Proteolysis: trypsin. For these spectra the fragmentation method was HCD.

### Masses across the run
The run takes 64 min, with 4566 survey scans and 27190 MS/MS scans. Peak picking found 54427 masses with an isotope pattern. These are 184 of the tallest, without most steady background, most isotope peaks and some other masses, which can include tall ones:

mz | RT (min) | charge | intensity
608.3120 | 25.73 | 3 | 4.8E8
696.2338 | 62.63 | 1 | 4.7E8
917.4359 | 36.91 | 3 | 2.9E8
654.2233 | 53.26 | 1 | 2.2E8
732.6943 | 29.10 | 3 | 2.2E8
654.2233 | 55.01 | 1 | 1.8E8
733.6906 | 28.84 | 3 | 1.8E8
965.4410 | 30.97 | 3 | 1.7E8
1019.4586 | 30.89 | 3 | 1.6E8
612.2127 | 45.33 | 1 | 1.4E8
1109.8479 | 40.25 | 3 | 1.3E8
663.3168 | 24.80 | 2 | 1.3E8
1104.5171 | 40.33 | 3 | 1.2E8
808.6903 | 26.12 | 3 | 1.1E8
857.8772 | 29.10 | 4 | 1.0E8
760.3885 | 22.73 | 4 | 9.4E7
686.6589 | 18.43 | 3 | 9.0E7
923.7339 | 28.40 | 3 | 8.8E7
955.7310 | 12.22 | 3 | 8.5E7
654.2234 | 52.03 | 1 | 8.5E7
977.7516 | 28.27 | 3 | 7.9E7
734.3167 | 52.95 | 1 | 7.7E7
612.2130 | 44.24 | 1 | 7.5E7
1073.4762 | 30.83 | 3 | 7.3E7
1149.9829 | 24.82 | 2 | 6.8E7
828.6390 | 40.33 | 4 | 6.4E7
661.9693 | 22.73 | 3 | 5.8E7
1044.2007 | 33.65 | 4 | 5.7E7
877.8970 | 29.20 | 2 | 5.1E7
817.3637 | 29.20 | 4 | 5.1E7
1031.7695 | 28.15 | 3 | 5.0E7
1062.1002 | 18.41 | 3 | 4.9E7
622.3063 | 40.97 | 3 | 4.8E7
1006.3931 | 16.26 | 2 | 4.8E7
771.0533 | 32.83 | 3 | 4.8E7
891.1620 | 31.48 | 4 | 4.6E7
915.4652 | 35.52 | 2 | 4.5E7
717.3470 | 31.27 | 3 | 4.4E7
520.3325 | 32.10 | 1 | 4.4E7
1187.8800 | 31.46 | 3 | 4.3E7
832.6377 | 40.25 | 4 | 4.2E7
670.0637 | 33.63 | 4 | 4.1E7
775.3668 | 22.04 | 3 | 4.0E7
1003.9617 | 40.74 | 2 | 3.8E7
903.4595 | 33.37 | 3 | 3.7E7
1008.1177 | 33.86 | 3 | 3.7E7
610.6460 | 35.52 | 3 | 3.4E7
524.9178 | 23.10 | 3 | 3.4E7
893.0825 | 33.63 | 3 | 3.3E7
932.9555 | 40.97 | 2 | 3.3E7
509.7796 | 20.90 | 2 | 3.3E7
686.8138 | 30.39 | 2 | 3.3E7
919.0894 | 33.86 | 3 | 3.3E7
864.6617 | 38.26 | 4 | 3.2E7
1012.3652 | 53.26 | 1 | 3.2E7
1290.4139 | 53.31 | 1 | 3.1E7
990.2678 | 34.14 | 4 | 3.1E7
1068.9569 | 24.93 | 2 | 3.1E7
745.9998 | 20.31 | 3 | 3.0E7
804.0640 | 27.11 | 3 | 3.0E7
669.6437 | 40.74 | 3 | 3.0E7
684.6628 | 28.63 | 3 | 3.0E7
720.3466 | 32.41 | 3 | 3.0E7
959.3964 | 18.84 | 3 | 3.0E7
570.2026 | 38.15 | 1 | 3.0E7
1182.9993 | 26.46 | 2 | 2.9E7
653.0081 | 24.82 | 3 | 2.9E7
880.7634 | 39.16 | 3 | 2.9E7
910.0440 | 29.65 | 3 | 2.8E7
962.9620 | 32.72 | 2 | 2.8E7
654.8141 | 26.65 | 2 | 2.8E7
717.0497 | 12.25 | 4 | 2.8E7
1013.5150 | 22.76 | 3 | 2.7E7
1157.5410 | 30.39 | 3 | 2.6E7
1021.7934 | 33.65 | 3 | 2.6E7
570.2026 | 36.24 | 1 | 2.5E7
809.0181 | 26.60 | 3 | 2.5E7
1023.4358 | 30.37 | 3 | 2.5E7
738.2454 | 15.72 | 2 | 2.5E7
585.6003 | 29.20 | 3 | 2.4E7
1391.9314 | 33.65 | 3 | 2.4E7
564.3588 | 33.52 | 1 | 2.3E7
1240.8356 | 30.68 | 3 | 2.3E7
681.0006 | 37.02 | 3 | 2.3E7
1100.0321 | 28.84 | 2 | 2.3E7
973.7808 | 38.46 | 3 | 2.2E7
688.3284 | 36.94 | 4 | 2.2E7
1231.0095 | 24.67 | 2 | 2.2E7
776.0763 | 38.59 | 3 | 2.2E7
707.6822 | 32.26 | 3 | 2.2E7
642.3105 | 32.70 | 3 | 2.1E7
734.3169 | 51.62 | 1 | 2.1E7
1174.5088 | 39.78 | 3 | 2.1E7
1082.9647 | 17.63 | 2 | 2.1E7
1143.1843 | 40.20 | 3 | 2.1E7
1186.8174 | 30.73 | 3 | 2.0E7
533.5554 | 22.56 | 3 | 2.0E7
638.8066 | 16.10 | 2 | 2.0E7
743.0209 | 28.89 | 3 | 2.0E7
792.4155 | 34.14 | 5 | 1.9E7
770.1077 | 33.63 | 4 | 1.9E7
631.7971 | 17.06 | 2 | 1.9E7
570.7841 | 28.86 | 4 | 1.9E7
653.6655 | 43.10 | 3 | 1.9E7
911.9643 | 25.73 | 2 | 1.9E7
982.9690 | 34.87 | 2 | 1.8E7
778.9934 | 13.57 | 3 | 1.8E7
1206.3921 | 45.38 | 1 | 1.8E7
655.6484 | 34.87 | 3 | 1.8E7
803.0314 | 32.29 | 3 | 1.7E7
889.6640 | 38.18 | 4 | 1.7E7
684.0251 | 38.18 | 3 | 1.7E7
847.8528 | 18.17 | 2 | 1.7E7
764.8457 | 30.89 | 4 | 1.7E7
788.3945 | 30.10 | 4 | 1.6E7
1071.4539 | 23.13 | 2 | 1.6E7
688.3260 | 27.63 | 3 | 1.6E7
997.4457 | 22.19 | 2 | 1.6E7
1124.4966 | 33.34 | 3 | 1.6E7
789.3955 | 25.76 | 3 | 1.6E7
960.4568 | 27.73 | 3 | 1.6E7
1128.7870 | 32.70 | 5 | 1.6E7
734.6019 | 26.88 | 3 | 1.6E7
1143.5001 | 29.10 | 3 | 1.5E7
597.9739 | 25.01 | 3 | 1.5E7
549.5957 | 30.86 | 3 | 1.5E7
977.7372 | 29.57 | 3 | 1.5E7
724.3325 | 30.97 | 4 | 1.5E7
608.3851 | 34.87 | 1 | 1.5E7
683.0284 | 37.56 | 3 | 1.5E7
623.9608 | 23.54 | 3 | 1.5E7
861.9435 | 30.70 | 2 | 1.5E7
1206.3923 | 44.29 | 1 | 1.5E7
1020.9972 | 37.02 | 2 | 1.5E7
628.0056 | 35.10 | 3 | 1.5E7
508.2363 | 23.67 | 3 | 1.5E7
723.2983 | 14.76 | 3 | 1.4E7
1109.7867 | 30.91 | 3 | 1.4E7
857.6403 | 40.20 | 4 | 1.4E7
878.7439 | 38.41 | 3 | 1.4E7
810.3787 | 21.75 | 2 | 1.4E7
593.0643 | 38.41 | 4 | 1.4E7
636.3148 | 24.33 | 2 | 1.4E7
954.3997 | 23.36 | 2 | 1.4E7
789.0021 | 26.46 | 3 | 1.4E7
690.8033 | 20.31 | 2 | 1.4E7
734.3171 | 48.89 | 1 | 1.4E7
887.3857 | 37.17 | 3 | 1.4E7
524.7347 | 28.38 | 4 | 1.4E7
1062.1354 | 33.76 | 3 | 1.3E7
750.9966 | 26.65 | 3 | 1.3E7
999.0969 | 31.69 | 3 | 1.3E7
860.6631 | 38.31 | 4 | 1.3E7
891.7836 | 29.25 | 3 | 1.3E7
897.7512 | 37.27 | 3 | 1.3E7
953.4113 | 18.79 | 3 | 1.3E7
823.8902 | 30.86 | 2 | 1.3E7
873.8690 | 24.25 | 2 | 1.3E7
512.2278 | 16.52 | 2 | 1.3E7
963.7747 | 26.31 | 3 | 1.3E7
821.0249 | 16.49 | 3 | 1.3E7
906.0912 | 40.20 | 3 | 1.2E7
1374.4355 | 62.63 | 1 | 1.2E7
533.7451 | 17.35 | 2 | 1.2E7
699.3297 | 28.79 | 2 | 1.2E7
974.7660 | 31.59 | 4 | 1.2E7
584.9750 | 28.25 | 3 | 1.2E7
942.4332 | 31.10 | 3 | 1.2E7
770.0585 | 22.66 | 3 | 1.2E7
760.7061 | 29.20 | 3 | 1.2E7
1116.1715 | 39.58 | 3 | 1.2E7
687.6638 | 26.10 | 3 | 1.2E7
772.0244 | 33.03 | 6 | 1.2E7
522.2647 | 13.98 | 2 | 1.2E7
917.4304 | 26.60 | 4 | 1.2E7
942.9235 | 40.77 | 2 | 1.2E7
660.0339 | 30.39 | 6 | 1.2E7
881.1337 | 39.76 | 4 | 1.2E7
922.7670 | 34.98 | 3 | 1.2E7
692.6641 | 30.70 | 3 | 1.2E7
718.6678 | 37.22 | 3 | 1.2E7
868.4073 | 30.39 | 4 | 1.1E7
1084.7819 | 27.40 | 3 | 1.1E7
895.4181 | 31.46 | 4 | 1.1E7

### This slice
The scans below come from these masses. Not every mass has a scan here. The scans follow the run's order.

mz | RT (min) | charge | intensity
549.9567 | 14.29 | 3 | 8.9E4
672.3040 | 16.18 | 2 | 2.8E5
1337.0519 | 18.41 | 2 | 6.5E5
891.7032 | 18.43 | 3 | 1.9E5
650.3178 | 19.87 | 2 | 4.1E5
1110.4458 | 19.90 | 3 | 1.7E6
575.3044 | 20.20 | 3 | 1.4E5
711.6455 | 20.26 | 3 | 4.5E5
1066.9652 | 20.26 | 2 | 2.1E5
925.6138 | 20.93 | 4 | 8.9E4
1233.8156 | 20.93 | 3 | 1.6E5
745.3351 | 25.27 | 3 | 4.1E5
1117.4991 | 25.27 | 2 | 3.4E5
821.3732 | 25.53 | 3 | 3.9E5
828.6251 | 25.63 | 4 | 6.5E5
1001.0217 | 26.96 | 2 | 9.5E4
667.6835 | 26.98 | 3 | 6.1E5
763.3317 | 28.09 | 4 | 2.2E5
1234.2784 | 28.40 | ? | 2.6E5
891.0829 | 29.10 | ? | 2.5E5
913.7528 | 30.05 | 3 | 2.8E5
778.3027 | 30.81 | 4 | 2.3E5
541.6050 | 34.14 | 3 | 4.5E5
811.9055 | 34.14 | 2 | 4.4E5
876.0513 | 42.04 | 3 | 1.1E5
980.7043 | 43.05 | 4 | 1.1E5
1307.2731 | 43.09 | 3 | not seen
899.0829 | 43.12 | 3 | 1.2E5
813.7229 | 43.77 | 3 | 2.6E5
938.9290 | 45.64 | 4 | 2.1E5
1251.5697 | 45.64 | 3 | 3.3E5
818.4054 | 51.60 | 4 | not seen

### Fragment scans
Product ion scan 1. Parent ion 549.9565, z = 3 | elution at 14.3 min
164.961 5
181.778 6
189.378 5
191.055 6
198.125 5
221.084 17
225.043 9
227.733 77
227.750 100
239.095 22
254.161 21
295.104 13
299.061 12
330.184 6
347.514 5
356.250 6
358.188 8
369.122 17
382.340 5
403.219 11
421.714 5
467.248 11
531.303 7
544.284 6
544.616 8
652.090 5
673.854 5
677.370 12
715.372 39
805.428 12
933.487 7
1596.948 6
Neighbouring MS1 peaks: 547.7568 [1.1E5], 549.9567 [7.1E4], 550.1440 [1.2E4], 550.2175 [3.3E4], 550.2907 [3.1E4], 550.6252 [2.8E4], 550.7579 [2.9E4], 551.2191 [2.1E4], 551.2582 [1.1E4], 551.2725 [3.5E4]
Putative peptide: RPPPTQQQPQQSQK
Confidence: highly likely
Assigned peaks: b2 = 254.161; b6-18^2 = 330.184; y6^2 = 358.188; b7^2 = 403.219; b8^2 = 467.248; b5-18 = 531.303; p-17^3 = 544.284; p-17^3+i = 544.616; b6 = 677.370; y6 = 715.372; b7 = 805.428; b8 = 933.487

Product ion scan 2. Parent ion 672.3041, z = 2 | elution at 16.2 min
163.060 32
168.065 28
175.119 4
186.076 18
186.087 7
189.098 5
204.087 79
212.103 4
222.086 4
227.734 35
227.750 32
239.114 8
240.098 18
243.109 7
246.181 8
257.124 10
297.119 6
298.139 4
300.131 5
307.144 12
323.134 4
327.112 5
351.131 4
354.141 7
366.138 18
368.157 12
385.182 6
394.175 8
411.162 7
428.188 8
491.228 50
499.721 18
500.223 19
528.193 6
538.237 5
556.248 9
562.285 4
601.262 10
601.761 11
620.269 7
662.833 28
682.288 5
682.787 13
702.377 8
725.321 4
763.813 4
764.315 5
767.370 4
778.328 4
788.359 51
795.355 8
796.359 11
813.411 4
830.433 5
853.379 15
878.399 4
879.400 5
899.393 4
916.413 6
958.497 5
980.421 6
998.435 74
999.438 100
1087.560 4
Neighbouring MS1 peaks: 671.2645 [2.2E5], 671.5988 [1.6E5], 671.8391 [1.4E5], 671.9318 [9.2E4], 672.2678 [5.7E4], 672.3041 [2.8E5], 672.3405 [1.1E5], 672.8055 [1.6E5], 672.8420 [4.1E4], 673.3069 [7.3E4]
Putative peptide: GAGGGQQPAEPSC(+57.02)K
Confidence: almost certain
Assigned peaks: b3 = 186.087; b4 = 243.109; PAE internal = 298.139; b5 = 300.131; y2 = 307.144; y3 = 394.175; b6-17 = 411.162; b6 = 428.188; y4 = 491.228; b7-18 = 538.237; b7 = 556.248; y5 = 620.269; y7 = 788.359; b10 = 853.379; y8-17 = 899.393; y8 = 916.413
Probable co-eluting peptide: QQQQQQNDVVK (2+, m/z 671.84): y2 = 246.181; b2 = 257.124; b3 = 385.182; y6 = 702.377; y7 = 830.433; y8 = 958.497

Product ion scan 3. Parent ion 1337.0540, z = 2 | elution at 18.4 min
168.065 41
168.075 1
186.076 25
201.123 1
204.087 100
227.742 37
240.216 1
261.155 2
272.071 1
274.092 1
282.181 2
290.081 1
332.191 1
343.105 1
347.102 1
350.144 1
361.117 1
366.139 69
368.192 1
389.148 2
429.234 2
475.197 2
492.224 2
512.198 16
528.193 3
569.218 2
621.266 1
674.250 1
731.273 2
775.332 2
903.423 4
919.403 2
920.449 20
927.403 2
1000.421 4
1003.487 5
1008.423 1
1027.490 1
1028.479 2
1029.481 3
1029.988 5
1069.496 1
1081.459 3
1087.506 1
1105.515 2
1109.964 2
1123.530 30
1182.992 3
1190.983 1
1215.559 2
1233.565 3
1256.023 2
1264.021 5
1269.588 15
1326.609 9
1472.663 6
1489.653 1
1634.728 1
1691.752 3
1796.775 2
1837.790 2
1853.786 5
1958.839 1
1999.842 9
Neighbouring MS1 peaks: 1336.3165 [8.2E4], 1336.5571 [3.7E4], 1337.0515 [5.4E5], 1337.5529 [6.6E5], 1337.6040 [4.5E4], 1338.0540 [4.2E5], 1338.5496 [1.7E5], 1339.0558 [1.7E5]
Putative peptide: LSVEC(+57.02)ANK carrying about 1753 Da of N-glycan of unsettled composition
Confidence: highly likely
Assigned peaks: oxonium HexNAc-2H2O = 168.065; oxonium HexNAc-H2O = 186.076; b2 = 201.123; oxonium HexNAc = 204.087; y2 = 261.155; EC(+57.02)-18 internal = 272.071; b3-18 = 282.181; EC(+57.02) internal = 290.081; y3 = 332.191; EC(+57.02)A-18 internal = 343.105; EC(+57.02)A internal = 361.117; oxonium HexHexNAc = 366.139; VEC(+57.02) internal = 389.148; b4 = 429.234; y4-17 = 475.197; y4 = 492.224; oxonium HexHexNAcFuc = 512.198; oxonium Hex2HexNAc = 528.193; y5 = 621.266; Y0 = 920.449; Y1 = 1123.530; Y1+Fuc = 1269.588; Y2 = 1326.609; Y2+Fuc = 1472.663

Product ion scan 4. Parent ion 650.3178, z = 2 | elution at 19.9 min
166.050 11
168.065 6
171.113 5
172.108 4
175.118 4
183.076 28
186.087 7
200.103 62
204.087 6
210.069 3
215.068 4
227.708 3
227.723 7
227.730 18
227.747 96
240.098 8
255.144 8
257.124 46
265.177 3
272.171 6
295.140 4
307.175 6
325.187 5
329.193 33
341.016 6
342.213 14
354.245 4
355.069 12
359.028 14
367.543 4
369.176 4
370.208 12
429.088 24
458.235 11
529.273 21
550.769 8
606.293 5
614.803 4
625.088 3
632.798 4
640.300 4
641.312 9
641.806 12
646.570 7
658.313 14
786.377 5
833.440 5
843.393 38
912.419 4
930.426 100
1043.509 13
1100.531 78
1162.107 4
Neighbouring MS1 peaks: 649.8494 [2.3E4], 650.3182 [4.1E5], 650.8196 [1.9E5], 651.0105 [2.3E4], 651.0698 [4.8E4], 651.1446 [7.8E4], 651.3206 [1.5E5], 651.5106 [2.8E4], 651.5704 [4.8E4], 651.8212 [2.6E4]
Putative peptide: AQGLSGQEAEGPR
Confidence: almost certain
Assigned peaks: GL internal = 171.113; a2 = 172.108; y1 = 175.118; b2-17 = 183.076; QG internal = 186.087; b2 = 200.103; b3-17 = 240.098; y2-17 = 255.144; b3 = 257.124; y2 = 272.171; y3 = 329.193; a4 = 342.213; b4 = 370.208; y4 = 458.235; y5 = 529.273; y11^2 = 550.769; y12^2 = 614.803; y6-18 = 640.300; p-18^2 = 641.312; p-17^2 = 641.806; y6 = 658.313; y7 = 786.377; y8 = 843.393; y9-18 = 912.419; y9 = 930.426; y10 = 1043.509; y11 = 1100.531

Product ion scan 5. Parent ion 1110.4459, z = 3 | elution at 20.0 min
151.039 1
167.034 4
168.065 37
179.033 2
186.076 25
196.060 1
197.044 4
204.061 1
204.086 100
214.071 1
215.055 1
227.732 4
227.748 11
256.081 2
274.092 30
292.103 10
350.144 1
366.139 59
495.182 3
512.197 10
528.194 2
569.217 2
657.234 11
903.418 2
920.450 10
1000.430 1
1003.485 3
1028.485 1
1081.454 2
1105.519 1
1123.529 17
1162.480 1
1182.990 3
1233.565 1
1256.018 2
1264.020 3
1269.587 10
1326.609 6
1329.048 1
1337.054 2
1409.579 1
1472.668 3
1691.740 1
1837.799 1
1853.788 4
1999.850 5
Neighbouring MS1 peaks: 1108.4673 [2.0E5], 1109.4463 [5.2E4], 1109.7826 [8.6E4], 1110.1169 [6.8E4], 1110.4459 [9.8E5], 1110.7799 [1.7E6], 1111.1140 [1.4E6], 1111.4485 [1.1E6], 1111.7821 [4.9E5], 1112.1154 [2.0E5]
Putative peptide: no reliable match

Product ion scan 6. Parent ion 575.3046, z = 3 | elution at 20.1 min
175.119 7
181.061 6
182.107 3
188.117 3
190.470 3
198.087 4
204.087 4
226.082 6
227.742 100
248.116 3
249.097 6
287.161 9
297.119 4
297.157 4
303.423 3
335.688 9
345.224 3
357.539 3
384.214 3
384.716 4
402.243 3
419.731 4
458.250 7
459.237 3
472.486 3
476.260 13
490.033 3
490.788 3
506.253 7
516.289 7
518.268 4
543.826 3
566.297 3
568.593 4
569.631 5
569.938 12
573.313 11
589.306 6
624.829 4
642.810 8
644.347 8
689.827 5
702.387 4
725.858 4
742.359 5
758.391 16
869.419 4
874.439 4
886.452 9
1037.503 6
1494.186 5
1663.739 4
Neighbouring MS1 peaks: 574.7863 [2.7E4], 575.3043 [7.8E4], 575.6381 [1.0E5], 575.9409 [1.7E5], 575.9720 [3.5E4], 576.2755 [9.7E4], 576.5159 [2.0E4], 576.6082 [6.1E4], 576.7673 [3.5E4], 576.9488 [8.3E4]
Putative peptide: QHPLPPPAQNQNQVR
Confidence: almost certain
Assigned peaks: y1 = 175.119; b2-18 = 248.116; b2-17 = 249.097; b5^2 = 287.161; PAQ internal = 297.157; b6^2 = 335.688; b7^2 = 384.214; y3 = 402.243; b8^2 = 419.731; b4-18 = 458.250; b4-17 = 459.237; b4 = 476.260; y4 = 516.289; p-17^3 = 569.631; b5 = 573.313; y11^2 = 624.829; y5 = 644.347; b13^2 = 725.858; y6 = 758.391; y7-17 = 869.419; y7 = 886.452; y9-17 = 1037.503
Probable co-eluting peptide: QNAQC(+57.02)LHGDIAQSQR (3+, m/z 575.94): y4 = 518.268; y5 = 589.306; y6 = 702.387; y8 = 874.439

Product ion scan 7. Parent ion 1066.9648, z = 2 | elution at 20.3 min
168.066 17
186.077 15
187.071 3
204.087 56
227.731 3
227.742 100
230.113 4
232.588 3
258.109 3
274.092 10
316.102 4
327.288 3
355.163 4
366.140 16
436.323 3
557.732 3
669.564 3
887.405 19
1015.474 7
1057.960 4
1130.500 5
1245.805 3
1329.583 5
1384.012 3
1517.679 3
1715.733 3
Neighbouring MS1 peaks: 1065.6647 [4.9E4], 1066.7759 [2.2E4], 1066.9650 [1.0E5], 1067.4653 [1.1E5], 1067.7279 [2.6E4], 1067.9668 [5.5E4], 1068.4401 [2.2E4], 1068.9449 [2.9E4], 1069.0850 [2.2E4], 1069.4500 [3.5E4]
Putative peptide: AGEASAESTGAADGAPQEEGEAK
Confidence: highly likely
Assigned peaks: a3 = 230.113; b3 = 258.109; y8 = 887.405; y10 = 1015.474; p-18^2 = 1057.960; y11 = 1130.500; y14 = 1329.583; y16 = 1517.679

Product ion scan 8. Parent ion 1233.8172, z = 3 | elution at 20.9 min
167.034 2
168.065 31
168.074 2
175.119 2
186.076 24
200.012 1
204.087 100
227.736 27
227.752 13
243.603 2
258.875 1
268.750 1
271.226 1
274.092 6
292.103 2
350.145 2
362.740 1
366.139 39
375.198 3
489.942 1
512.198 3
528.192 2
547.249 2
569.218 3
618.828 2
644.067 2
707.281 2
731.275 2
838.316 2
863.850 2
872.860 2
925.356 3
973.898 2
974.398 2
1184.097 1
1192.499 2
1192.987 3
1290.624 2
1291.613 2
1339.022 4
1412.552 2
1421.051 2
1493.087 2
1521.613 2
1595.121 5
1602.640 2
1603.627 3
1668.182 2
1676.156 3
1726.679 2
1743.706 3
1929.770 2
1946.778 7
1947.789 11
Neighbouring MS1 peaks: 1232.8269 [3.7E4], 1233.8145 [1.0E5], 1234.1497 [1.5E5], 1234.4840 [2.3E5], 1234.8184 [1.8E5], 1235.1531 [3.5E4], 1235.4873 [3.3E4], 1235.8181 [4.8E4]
Putative peptide: LTSC(+57.02)ATNASMC(+57.02)GDEAR with an N-glycan of about 1956 Da, composition not settled
Confidence: highly likely
Assigned peaks: oxonium HexNAc-2H2O = 168.065; y1 = 175.119; oxonium HexNAc-H2O = 186.076; oxonium HexNAc = 204.087; oxonium HexHexNAc = 366.139; y3 = 375.198; oxonium HexHexNAcFuc = 512.198; oxonium Hex2HexNAc = 528.192; y5 = 547.249; y6 = 707.281; y7 = 838.316; y8 = 925.356; Y1^2 = 973.898; Y1^2+i = 974.398; Y0 = 1743.706; Y1 = 1946.778; Y1+i = 1947.789

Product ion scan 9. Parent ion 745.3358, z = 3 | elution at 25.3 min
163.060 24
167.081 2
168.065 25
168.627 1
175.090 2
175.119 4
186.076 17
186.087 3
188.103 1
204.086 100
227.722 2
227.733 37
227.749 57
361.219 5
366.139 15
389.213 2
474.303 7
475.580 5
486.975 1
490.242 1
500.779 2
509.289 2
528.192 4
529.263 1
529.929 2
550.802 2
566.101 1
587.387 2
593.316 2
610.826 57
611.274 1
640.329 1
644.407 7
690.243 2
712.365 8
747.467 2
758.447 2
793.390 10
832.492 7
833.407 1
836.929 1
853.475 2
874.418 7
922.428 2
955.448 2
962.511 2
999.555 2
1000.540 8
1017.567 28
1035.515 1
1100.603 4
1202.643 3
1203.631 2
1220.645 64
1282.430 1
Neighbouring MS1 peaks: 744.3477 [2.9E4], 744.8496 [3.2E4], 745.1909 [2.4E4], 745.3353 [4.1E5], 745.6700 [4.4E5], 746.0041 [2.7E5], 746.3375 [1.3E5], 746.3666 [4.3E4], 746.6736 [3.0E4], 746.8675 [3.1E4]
Putative peptide: AN(+1216.42)STGILSVR
Confidence: highly likely
Assigned peaks: oxonium HexNAc-2H2O = 168.065; y1 = 175.119; oxonium HexNAc-H2O = 186.076; b2 = 186.087; oxonium HexNAc = 204.086; y3 = 361.219; oxonium HexHexNAc = 366.139; y4 = 474.303; Y0^2 = 509.289; oxonium Hex2HexNAc = 528.192; Y3^3 = 529.263; y5 = 587.387; Y1^2 = 610.826; b7-17 = 640.329; y6 = 644.407; Y2^2 = 712.365; Y3^2 = 793.390; y8 = 832.492; Y4^2 = 874.418; Y5^2 = 955.448; Y0 = 1017.567; Y1 = 1220.645

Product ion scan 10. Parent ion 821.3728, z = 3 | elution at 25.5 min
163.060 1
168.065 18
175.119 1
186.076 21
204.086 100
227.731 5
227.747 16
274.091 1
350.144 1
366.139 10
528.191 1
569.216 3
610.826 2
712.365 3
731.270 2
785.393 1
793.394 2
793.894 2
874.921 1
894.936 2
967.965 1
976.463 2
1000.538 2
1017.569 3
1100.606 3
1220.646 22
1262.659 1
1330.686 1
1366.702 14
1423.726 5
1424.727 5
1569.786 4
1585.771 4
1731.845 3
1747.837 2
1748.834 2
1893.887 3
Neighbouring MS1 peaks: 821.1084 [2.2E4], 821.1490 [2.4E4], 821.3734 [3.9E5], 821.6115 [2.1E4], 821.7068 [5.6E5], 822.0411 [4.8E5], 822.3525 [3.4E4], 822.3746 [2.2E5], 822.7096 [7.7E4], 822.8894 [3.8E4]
Putative peptide: no reliable match

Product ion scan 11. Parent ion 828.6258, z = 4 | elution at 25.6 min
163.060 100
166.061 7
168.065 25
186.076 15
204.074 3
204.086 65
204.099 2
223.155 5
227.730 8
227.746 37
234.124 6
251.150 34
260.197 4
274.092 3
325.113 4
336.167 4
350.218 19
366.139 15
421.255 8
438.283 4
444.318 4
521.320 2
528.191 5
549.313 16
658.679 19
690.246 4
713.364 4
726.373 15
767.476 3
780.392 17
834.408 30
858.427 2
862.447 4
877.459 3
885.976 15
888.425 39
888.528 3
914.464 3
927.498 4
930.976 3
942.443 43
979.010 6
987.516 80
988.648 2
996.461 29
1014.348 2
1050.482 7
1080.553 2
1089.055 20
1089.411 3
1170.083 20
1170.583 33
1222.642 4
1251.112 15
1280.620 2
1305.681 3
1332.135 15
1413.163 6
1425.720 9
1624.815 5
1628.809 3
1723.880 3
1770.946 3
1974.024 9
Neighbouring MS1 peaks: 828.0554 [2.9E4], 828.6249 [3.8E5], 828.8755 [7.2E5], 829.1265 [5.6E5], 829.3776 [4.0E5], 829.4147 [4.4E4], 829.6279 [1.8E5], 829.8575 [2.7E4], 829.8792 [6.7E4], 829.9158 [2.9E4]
Putative peptide: LHVAQPENDSHVALLK with an N-glycan of about 1541 Da, composition not settled
Confidence: highly likely
Assigned peaks: oxonium HexNAc-2H2O = 168.065; oxonium HexNAc-H2O = 186.076; oxonium HexNAc = 204.086; a2 = 223.155; b2 = 251.150; y2 = 260.197; b3 = 350.218; oxonium HexHexNAc = 366.139; b4 = 421.255; y4 = 444.318; a5 = 521.320; oxonium Hex2HexNAc = 528.191; b5 = 549.313; Y1^3 = 658.679; Y2^3 = 726.373; y7 = 767.476; Y3^3 = 780.392; Y4^3 = 834.408; Y0^2 = 885.976; Y5^3 = 888.425; Y1^2 = 987.516; Y2^2 = 1089.055; Y3^2 = 1170.083; Y3^2+i = 1170.583; y11 = 1222.642; Y4^2 = 1251.112; Y5^2 = 1332.135; Y0 = 1770.946; Y1 = 1974.024

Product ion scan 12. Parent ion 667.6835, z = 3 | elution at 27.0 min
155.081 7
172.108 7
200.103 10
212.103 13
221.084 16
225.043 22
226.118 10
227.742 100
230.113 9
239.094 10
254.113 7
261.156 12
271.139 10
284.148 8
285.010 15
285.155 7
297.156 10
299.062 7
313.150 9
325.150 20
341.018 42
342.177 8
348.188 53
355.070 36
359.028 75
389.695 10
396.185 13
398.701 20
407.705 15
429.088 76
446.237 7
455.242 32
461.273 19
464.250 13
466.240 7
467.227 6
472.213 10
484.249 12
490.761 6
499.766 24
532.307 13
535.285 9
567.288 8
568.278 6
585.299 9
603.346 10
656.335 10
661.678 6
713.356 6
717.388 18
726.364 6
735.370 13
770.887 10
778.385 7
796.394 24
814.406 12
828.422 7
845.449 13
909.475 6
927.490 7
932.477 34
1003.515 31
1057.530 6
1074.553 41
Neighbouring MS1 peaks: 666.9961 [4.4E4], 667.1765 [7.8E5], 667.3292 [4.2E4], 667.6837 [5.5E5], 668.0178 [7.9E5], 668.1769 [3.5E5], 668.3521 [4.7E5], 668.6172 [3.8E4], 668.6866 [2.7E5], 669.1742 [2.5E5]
Putative peptide: QAAAAATQTIAASQNAAISNK
Confidence: almost certain
Assigned peaks: a2 = 172.108; b2 = 200.103; AAS-18 internal = 212.103; AAS internal = 230.113; b3-17 = 254.113; y2 = 261.156; b3 = 271.139; AAAA internal = 285.155; b4-17 = 325.150; b4 = 342.177; y3 = 348.188; b5-17 = 396.185; y4 = 461.273; b6-18 = 466.240; b6-17 = 467.227; b6 = 484.249; y5 = 532.307; b7-18 = 567.288; b7-17 = 568.278; b7 = 585.299; y6 = 603.346; p-18^3 = 661.678; b8 = 713.356; y7 = 717.388; b9-18 = 796.394; b9 = 814.406; y8-17 = 828.422; y8 = 845.449; b10-18 = 909.475; b10 = 927.490; y9 = 932.477; y10 = 1003.515; y11-17 = 1057.530; y11 = 1074.553

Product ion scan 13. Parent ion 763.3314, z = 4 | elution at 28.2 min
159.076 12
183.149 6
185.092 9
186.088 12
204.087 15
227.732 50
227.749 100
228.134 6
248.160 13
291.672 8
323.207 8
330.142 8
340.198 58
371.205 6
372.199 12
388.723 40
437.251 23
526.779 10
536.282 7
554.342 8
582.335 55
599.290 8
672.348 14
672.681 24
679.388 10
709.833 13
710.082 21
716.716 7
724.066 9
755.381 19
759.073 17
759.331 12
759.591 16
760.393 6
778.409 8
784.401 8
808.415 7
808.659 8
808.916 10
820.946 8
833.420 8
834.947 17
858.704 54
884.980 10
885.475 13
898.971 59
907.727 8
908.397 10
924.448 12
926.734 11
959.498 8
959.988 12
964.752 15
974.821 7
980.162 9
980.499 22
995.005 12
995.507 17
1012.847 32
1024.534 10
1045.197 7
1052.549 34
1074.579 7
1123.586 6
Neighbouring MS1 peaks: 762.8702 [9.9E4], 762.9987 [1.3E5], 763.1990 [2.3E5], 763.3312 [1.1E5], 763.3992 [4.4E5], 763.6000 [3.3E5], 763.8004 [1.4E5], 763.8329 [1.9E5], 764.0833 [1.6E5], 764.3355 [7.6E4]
Putative peptide: SANGFPYREEEEGAFGEHGSQGTYSDTK
Confidence: about even
Assigned peaks: b2 = 159.076; y2 = 248.160; b4 = 330.142; p-17^4 = 759.073; p-17^4+i = 759.331; y23^3 = 858.704; y24^3 = 907.727; y25^3 = 926.734; y26^3 = 964.752
Probable co-eluting peptide: TNRPLPPPPSQRPTEQPPGVGQVQEAPSIGVNNSHK (5+, m/z 763.00): y3 = 371.205; b3 = 372.199; b5 = 582.335; y5 = 599.290; b6 = 679.388; y7 = 755.381; y10 = 1052.549; y11 = 1123.586

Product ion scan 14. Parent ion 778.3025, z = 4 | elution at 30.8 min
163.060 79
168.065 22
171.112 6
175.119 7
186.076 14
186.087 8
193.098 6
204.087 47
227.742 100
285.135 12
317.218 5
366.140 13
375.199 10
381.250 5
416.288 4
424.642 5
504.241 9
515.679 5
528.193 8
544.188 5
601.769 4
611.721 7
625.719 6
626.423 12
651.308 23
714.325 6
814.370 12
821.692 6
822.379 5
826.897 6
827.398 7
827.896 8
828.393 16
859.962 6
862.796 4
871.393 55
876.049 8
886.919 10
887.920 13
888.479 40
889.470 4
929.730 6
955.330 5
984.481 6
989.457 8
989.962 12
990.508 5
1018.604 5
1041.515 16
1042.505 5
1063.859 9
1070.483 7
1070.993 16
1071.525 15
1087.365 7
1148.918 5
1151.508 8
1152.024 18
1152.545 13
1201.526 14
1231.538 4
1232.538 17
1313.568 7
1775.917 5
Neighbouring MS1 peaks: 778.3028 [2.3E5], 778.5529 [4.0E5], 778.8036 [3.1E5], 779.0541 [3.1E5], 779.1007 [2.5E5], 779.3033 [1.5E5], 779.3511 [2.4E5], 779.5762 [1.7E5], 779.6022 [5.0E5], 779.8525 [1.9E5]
Putative peptide: GGSGHC(+57.02)DC(+57.02)QAGYGGEAC(+57.02)GQC(+57.02)GLGYFEAER
Confidence: highly likely
Assigned peaks: y1 = 175.119; y3 = 375.199; y4 = 504.241; b10^2 = 515.679; b11^2 = 544.188; b12^2 = 625.719; y5 = 651.308; y6 = 814.370; b17^2 = 862.796; y7 = 871.393; b19^2 = 955.330; y8 = 984.481; b21^2 = 1063.859; b11 = 1087.365; b23^2 = 1148.918; y10 = 1201.526

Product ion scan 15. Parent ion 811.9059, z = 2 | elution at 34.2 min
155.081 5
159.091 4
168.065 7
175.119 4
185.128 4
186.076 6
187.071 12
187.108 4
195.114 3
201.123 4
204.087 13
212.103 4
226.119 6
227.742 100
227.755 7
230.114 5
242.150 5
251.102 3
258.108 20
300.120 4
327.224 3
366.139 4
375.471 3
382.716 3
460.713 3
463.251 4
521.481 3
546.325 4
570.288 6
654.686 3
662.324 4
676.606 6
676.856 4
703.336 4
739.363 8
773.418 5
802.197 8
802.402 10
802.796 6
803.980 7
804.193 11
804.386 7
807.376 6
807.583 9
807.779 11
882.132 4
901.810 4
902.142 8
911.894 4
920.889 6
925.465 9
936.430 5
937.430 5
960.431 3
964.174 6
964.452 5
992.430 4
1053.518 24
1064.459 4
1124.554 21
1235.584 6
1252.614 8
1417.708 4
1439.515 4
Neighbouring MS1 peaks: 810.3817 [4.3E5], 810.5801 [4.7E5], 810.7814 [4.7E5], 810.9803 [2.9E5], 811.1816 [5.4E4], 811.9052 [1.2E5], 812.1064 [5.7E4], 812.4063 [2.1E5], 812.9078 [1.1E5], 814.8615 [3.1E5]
Putative peptide: ADALQAGASVFESSAAK
Confidence: almost certain
Assigned peaks: b2 = 187.071; y2-17 = 201.123; a3 = 230.114; b3 = 258.108; y5 = 463.251; b6 = 570.288; y7 = 739.363; y9 = 925.465; y11 = 1053.518; y12 = 1124.554; y13-17 = 1235.584; y13 = 1252.614

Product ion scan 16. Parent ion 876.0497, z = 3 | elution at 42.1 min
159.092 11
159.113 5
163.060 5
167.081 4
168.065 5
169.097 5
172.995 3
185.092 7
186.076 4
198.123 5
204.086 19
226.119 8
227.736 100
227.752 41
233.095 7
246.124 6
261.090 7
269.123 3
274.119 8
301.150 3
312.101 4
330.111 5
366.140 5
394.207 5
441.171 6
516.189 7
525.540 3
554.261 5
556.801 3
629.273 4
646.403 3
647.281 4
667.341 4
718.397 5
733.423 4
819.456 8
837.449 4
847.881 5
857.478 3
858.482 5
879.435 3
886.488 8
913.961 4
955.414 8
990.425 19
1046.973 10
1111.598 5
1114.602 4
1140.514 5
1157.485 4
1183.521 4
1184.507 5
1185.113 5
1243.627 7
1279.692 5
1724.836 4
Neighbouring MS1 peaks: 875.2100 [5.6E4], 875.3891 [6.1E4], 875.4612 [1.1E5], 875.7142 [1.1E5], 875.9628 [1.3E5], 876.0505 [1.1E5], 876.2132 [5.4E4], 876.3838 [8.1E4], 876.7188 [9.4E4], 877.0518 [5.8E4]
Putative peptide: EMSWIADTYASTIGHYDINAHAC(+57.02)
Confidence: about even
Assigned peaks: Imm-W = 159.092; a2 = 233.095; b2 = 261.090; b3-18 = 330.111; b4-18 = 516.189; b5-18 = 629.273; b5 = 647.281; y18^2 = 990.425; y19^2 = 1046.973; y10 = 1157.485; y21^2 = 1183.521

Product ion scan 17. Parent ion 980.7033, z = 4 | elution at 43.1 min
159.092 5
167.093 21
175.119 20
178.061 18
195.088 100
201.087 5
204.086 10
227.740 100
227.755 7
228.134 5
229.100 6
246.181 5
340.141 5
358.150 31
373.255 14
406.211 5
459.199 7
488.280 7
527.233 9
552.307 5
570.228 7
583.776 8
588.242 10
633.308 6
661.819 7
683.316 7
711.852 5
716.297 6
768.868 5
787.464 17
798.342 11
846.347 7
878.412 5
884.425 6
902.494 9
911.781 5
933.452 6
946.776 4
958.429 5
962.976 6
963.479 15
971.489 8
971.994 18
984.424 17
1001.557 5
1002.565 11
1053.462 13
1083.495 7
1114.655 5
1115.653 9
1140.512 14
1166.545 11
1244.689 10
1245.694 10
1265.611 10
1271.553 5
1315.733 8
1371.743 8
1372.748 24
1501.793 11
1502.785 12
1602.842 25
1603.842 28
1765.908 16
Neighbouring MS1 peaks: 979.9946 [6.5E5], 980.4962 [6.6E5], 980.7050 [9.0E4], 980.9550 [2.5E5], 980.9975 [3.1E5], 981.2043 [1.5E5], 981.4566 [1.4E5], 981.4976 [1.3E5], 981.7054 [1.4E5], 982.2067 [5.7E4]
Putative peptide: VQAEHSESGQLVGVDLNTGEPMVAAEMGVWDNYC(+57.02)VK
Confidence: highly likely
Assigned peaks: Imm-W = 159.092; b2 = 228.134; y2 = 246.181; y3 = 406.211; b10^2 = 527.233; b11^2 = 583.776; b12^2 = 633.308; b13^2 = 661.819; y5 = 683.316; b15^2 = 768.868; y6 = 798.342; y7 = 984.424; b10 = 1053.462; y8 = 1083.495; y9 = 1140.512; b11 = 1166.545; b12 = 1265.611; y10 = 1271.553
Probable co-eluting peptide: GHYTEGAELVDSVLDVVR (2+, m/z 979.99): y1 = 175.119; b2 = 195.088; b3 = 358.150; y3 = 373.255; b4 = 459.199; y4 = 488.280; b5 = 588.242; b7 = 716.297; y7 = 787.464; y8 = 902.494; b9 = 958.429; y9 = 1001.557; y13 = 1371.743

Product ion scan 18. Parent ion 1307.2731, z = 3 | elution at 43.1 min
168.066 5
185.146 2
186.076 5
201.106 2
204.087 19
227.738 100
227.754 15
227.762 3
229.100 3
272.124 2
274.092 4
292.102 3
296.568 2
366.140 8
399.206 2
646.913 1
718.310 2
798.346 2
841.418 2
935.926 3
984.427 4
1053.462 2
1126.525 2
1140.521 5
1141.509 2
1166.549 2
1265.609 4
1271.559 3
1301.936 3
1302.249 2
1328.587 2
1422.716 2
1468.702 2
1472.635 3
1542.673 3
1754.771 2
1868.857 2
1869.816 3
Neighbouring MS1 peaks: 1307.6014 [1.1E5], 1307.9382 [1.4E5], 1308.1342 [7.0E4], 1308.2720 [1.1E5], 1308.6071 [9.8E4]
Same neutral mass as scan 17, at another charge and at about the same time. Recurring here: that scan's b10, b11, b12, y6, y7, y9 and y10.
Putative peptide: VQAEHSESGQLVGVDLNTGEPMVAAEMGVWDNYC(+57.02)VK
Confidence: highly likely
Assigned peaks: y6 = 798.346; y7 = 984.427; b10 = 1053.462; y9 = 1140.521; b11 = 1166.549; b12 = 1265.609; y10 = 1271.559; b29^2 = 1468.702; y13 = 1542.673; y15-18 = 1754.771; y16 = 1869.816

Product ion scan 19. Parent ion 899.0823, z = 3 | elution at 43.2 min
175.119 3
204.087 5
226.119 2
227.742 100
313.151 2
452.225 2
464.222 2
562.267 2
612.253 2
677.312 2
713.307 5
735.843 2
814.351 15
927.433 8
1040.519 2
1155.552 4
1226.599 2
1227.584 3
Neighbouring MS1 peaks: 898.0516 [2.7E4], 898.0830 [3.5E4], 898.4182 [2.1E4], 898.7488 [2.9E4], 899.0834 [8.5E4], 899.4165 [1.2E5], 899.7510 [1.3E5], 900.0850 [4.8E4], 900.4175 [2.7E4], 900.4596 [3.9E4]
Putative peptide: SGSVSSATFLESC(+57.02)GVADLITTC(+57.02)YGGR
Confidence: highly likely
Assigned peaks: y1 = 175.119; b4-18 = 313.151; y4 = 452.225; y8^2 = 464.222; y5 = 612.253; b8 = 677.312; y6 = 713.307; y7 = 814.351; y8 = 927.433; y9 = 1040.519; y10 = 1155.552; y11 = 1226.599

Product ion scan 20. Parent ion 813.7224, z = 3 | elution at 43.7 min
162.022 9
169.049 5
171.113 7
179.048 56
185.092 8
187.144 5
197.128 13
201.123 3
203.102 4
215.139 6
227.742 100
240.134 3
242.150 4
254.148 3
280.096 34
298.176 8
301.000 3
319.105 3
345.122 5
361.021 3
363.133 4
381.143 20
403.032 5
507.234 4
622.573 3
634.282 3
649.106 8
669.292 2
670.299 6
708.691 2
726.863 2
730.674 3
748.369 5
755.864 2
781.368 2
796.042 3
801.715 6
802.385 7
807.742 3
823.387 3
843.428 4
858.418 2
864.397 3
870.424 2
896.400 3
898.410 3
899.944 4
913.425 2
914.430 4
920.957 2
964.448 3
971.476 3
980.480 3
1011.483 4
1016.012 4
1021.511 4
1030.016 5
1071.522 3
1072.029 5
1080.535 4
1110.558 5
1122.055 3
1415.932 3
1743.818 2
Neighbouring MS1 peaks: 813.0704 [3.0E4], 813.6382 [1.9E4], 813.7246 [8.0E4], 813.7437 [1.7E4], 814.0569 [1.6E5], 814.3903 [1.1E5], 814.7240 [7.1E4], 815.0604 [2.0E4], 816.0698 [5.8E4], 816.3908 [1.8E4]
Putative peptide: LTTPTYGDLNHLVSATMSGVTTC(+57.02)
Confidence: about even
Assigned peaks: y1 = 179.048; TT-18 internal = 185.092; a2 = 187.144; b2-18 = 197.128; VT internal = 201.123; TT internal = 203.102; b2 = 215.139; y2 = 280.096; b3-18 = 298.176; y3-18 = 363.133; y3 = 381.143; b14-17^2 = 748.369; b17-17^2 = 899.944; b19-18^2 = 971.476; b19^2 = 980.480; b20^2 = 1030.016; b21-18^2 = 1071.522; b21-17^2 = 1072.029; b21^2 = 1080.535; b22-18^2 = 1122.055

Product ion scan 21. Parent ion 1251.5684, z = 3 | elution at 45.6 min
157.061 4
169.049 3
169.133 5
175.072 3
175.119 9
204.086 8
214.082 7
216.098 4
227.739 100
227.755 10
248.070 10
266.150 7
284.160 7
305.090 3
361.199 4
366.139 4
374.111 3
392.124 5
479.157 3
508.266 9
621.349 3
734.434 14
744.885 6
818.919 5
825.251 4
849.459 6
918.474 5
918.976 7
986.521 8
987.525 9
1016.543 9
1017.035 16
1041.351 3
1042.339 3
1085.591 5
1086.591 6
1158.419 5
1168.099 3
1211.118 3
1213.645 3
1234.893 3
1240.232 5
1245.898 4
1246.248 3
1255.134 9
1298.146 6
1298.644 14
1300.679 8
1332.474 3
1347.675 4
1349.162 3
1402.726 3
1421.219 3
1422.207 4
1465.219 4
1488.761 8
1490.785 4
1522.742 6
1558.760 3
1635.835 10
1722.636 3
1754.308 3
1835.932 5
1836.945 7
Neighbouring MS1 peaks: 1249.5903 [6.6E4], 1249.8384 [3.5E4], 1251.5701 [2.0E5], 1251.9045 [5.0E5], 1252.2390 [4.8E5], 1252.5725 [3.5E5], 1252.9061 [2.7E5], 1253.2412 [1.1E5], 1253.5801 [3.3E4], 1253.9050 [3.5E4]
Putative peptide: SC(+57.02)GSSC(+57.02)ADSFVSSSSSQPVSIFSTSQVHDLIFWR
Confidence: almost certain
Assigned peaks: y1 = 175.119; b2 = 248.070; PVS-18 internal = 266.150; PVS internal = 284.160; b3 = 305.090; y2 = 361.199; b4-18 = 374.111; b4 = 392.124; b5 = 479.157; y3 = 508.266; y4 = 621.349; y5 = 734.434; y12^2 = 744.885; b8 = 825.251; y6 = 849.459; y15^2 = 918.474; y15^2+i = 918.976; y7 = 986.521; y7+i = 987.525; y17^2 = 1016.543; b10-18 = 1041.351; y8 = 1085.591; y8+i = 1086.591; b11 = 1158.419; y21^2 = 1211.118; y9 = 1213.645; p-17^3 = 1245.898; y23^2 = 1298.146; y23^2+i = 1298.644; y10 = 1300.679; b13 = 1332.474; y24^2 = 1347.675; y25^2 = 1421.219; y12 = 1488.761; y13 = 1635.835; y15 = 1835.932; y15+i = 1836.945

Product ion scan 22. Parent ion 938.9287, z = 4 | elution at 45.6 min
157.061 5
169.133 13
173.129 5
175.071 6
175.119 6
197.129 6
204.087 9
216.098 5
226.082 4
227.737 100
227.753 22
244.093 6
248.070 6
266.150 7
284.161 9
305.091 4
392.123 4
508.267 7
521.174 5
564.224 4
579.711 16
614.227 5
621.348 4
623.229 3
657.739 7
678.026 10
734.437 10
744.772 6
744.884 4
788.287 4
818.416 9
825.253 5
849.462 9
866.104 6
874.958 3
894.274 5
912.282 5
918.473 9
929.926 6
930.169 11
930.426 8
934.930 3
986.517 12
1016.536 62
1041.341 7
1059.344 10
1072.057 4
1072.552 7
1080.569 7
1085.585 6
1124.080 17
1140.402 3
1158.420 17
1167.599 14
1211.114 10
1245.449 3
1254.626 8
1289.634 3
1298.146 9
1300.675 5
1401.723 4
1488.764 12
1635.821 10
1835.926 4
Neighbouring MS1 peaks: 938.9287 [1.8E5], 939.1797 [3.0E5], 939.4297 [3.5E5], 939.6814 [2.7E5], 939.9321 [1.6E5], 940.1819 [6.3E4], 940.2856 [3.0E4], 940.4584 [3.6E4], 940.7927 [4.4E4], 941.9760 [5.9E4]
Same neutral mass as scan 21, in a different charge state and at about the same time. The peaks in common include scan 21's y12, y12^2, y13, y15, y15^2, y17^2, y21^2 and y23^2.
Putative peptide: SC(+57.02)GSSC(+57.02)ADSFVSSSSSQPVSIFSTSQVHDLIFWR
Confidence: almost certain
Assigned peaks: SS-18 internal = 157.061; PV-28 internal = 169.133; SS internal = 175.071; y1 = 175.119; PV internal = 197.129; SQ internal = 216.098; b2 = 248.070; PVS-18 internal = 266.150; PVS internal = 284.161; b3 = 305.091; b4 = 392.123; y3 = 508.267; y4 = 621.348; y17^3 = 678.026; y5 = 734.437; y12^2 = 744.884; y13^2 = 818.416; b8 = 825.253; y6 = 849.462; y14^2 = 874.958; b9-18 = 894.274; b9 = 912.282; y15^2 = 918.473; y7 = 986.517; y17^2 = 1016.536; b10-18 = 1041.341; b10 = 1059.344; y18-17^2 = 1072.057; y18-17^2+i = 1072.552; y18^2 = 1080.569; y8 = 1085.585; y19^2 = 1124.080; b11-18 = 1140.402; b11 = 1158.420; y20^2 = 1167.599; y21^2 = 1211.114; b12 = 1245.449; y22^2 = 1254.626; y23-17^2 = 1289.634; y23^2 = 1298.146; y10 = 1300.675; y11 = 1401.723; y12 = 1488.764; y13 = 1635.821; y15 = 1835.926

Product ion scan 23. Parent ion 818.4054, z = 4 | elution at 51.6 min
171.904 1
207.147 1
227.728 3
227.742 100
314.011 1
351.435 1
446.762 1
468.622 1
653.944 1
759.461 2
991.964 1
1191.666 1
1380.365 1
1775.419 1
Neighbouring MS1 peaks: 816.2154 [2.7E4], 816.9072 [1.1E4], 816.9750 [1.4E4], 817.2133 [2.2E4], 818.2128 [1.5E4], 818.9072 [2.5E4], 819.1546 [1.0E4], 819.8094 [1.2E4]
Putative peptide: EVYSHVTC(+57.02)ATDTNNIQFVFDAVTDVIIAK
Confidence: about even
Assigned peaks: y7 = 759.461; y11 = 1191.666

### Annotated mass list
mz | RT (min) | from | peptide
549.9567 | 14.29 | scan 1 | RPPPTQQQPQQSQK
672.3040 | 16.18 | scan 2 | GAGGGQQPAEPSC(+57.02)K
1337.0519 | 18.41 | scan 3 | LSVEC(+57.02)ANK carrying about 1753 Da of N-glycan of unsettled composition
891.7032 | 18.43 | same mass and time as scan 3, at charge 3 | LSVEC(+57.02)ANK plus an N-glycan near 1753 Da; its composition is open
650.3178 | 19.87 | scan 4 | AQGLSGQEAEGPR
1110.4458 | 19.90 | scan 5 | unassigned
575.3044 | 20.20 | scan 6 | QHPLPPPAQNQNQVR
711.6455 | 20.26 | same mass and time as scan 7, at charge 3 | AGEASAESTGAADGAPQEEGEAK
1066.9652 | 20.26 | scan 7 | AGEASAESTGAADGAPQEEGEAK
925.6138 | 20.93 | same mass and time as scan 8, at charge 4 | LTSC(+57.02)ATNASMC(+57.02)GDEAR plus an N-glycan near 1956 Da; its composition is open
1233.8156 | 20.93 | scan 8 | LTSC(+57.02)ATNASMC(+57.02)GDEAR plus an N-glycan near 1956 Da; its composition is open
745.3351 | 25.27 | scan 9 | AN(+1216.42)STGILSVR
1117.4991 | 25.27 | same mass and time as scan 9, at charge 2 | AN(+1216.42)STGILSVR
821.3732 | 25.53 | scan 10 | unassigned
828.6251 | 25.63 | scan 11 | LHVAQPENDSHVALLK, glycosylated (about 1541 Da of glycan, composition uncertain)
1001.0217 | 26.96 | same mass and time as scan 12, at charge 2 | QAAAAATQTIAASQNAAISNK
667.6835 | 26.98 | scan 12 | QAAAAATQTIAASQNAAISNK
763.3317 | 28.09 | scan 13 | SANGFPYREEEEGAFGEHGSQGTYSDTK (uncertain)
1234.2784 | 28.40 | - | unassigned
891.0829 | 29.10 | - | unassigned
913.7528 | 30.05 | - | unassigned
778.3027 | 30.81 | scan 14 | GGSGHC(+57.02)DC(+57.02)QAGYGGEAC(+57.02)GQC(+57.02)GLGYFEAER
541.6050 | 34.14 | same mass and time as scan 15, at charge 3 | ADALQAGASVFESSAAK
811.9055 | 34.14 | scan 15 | ADALQAGASVFESSAAK
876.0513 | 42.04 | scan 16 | EMSWIADTYASTIGHYDINAHAC(+57.02) (uncertain)
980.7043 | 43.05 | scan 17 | VQAEHSESGQLVGVDLNTGEPMVAAEMGVWDNYC(+57.02)VK
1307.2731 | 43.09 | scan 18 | VQAEHSESGQLVGVDLNTGEPMVAAEMGVWDNYC(+57.02)VK
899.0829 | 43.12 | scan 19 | SGSVSSATFLESC(+57.02)GVADLITTC(+57.02)YGGR
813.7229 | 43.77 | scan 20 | LTTPTYGDLNHLVSATMSGVTTC(+57.02) (uncertain)
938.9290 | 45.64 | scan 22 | SC(+57.02)GSSC(+57.02)ADSFVSSSSSQPVSIFSTSQVHDLIFWR
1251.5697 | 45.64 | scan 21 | SC(+57.02)GSSC(+57.02)ADSFVSSSSSQPVSIFSTSQVHDLIFWR
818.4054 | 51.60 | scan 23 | EVYSHVTC(+57.02)ATDTNNIQFVFDAVTDVIIAK (uncertain)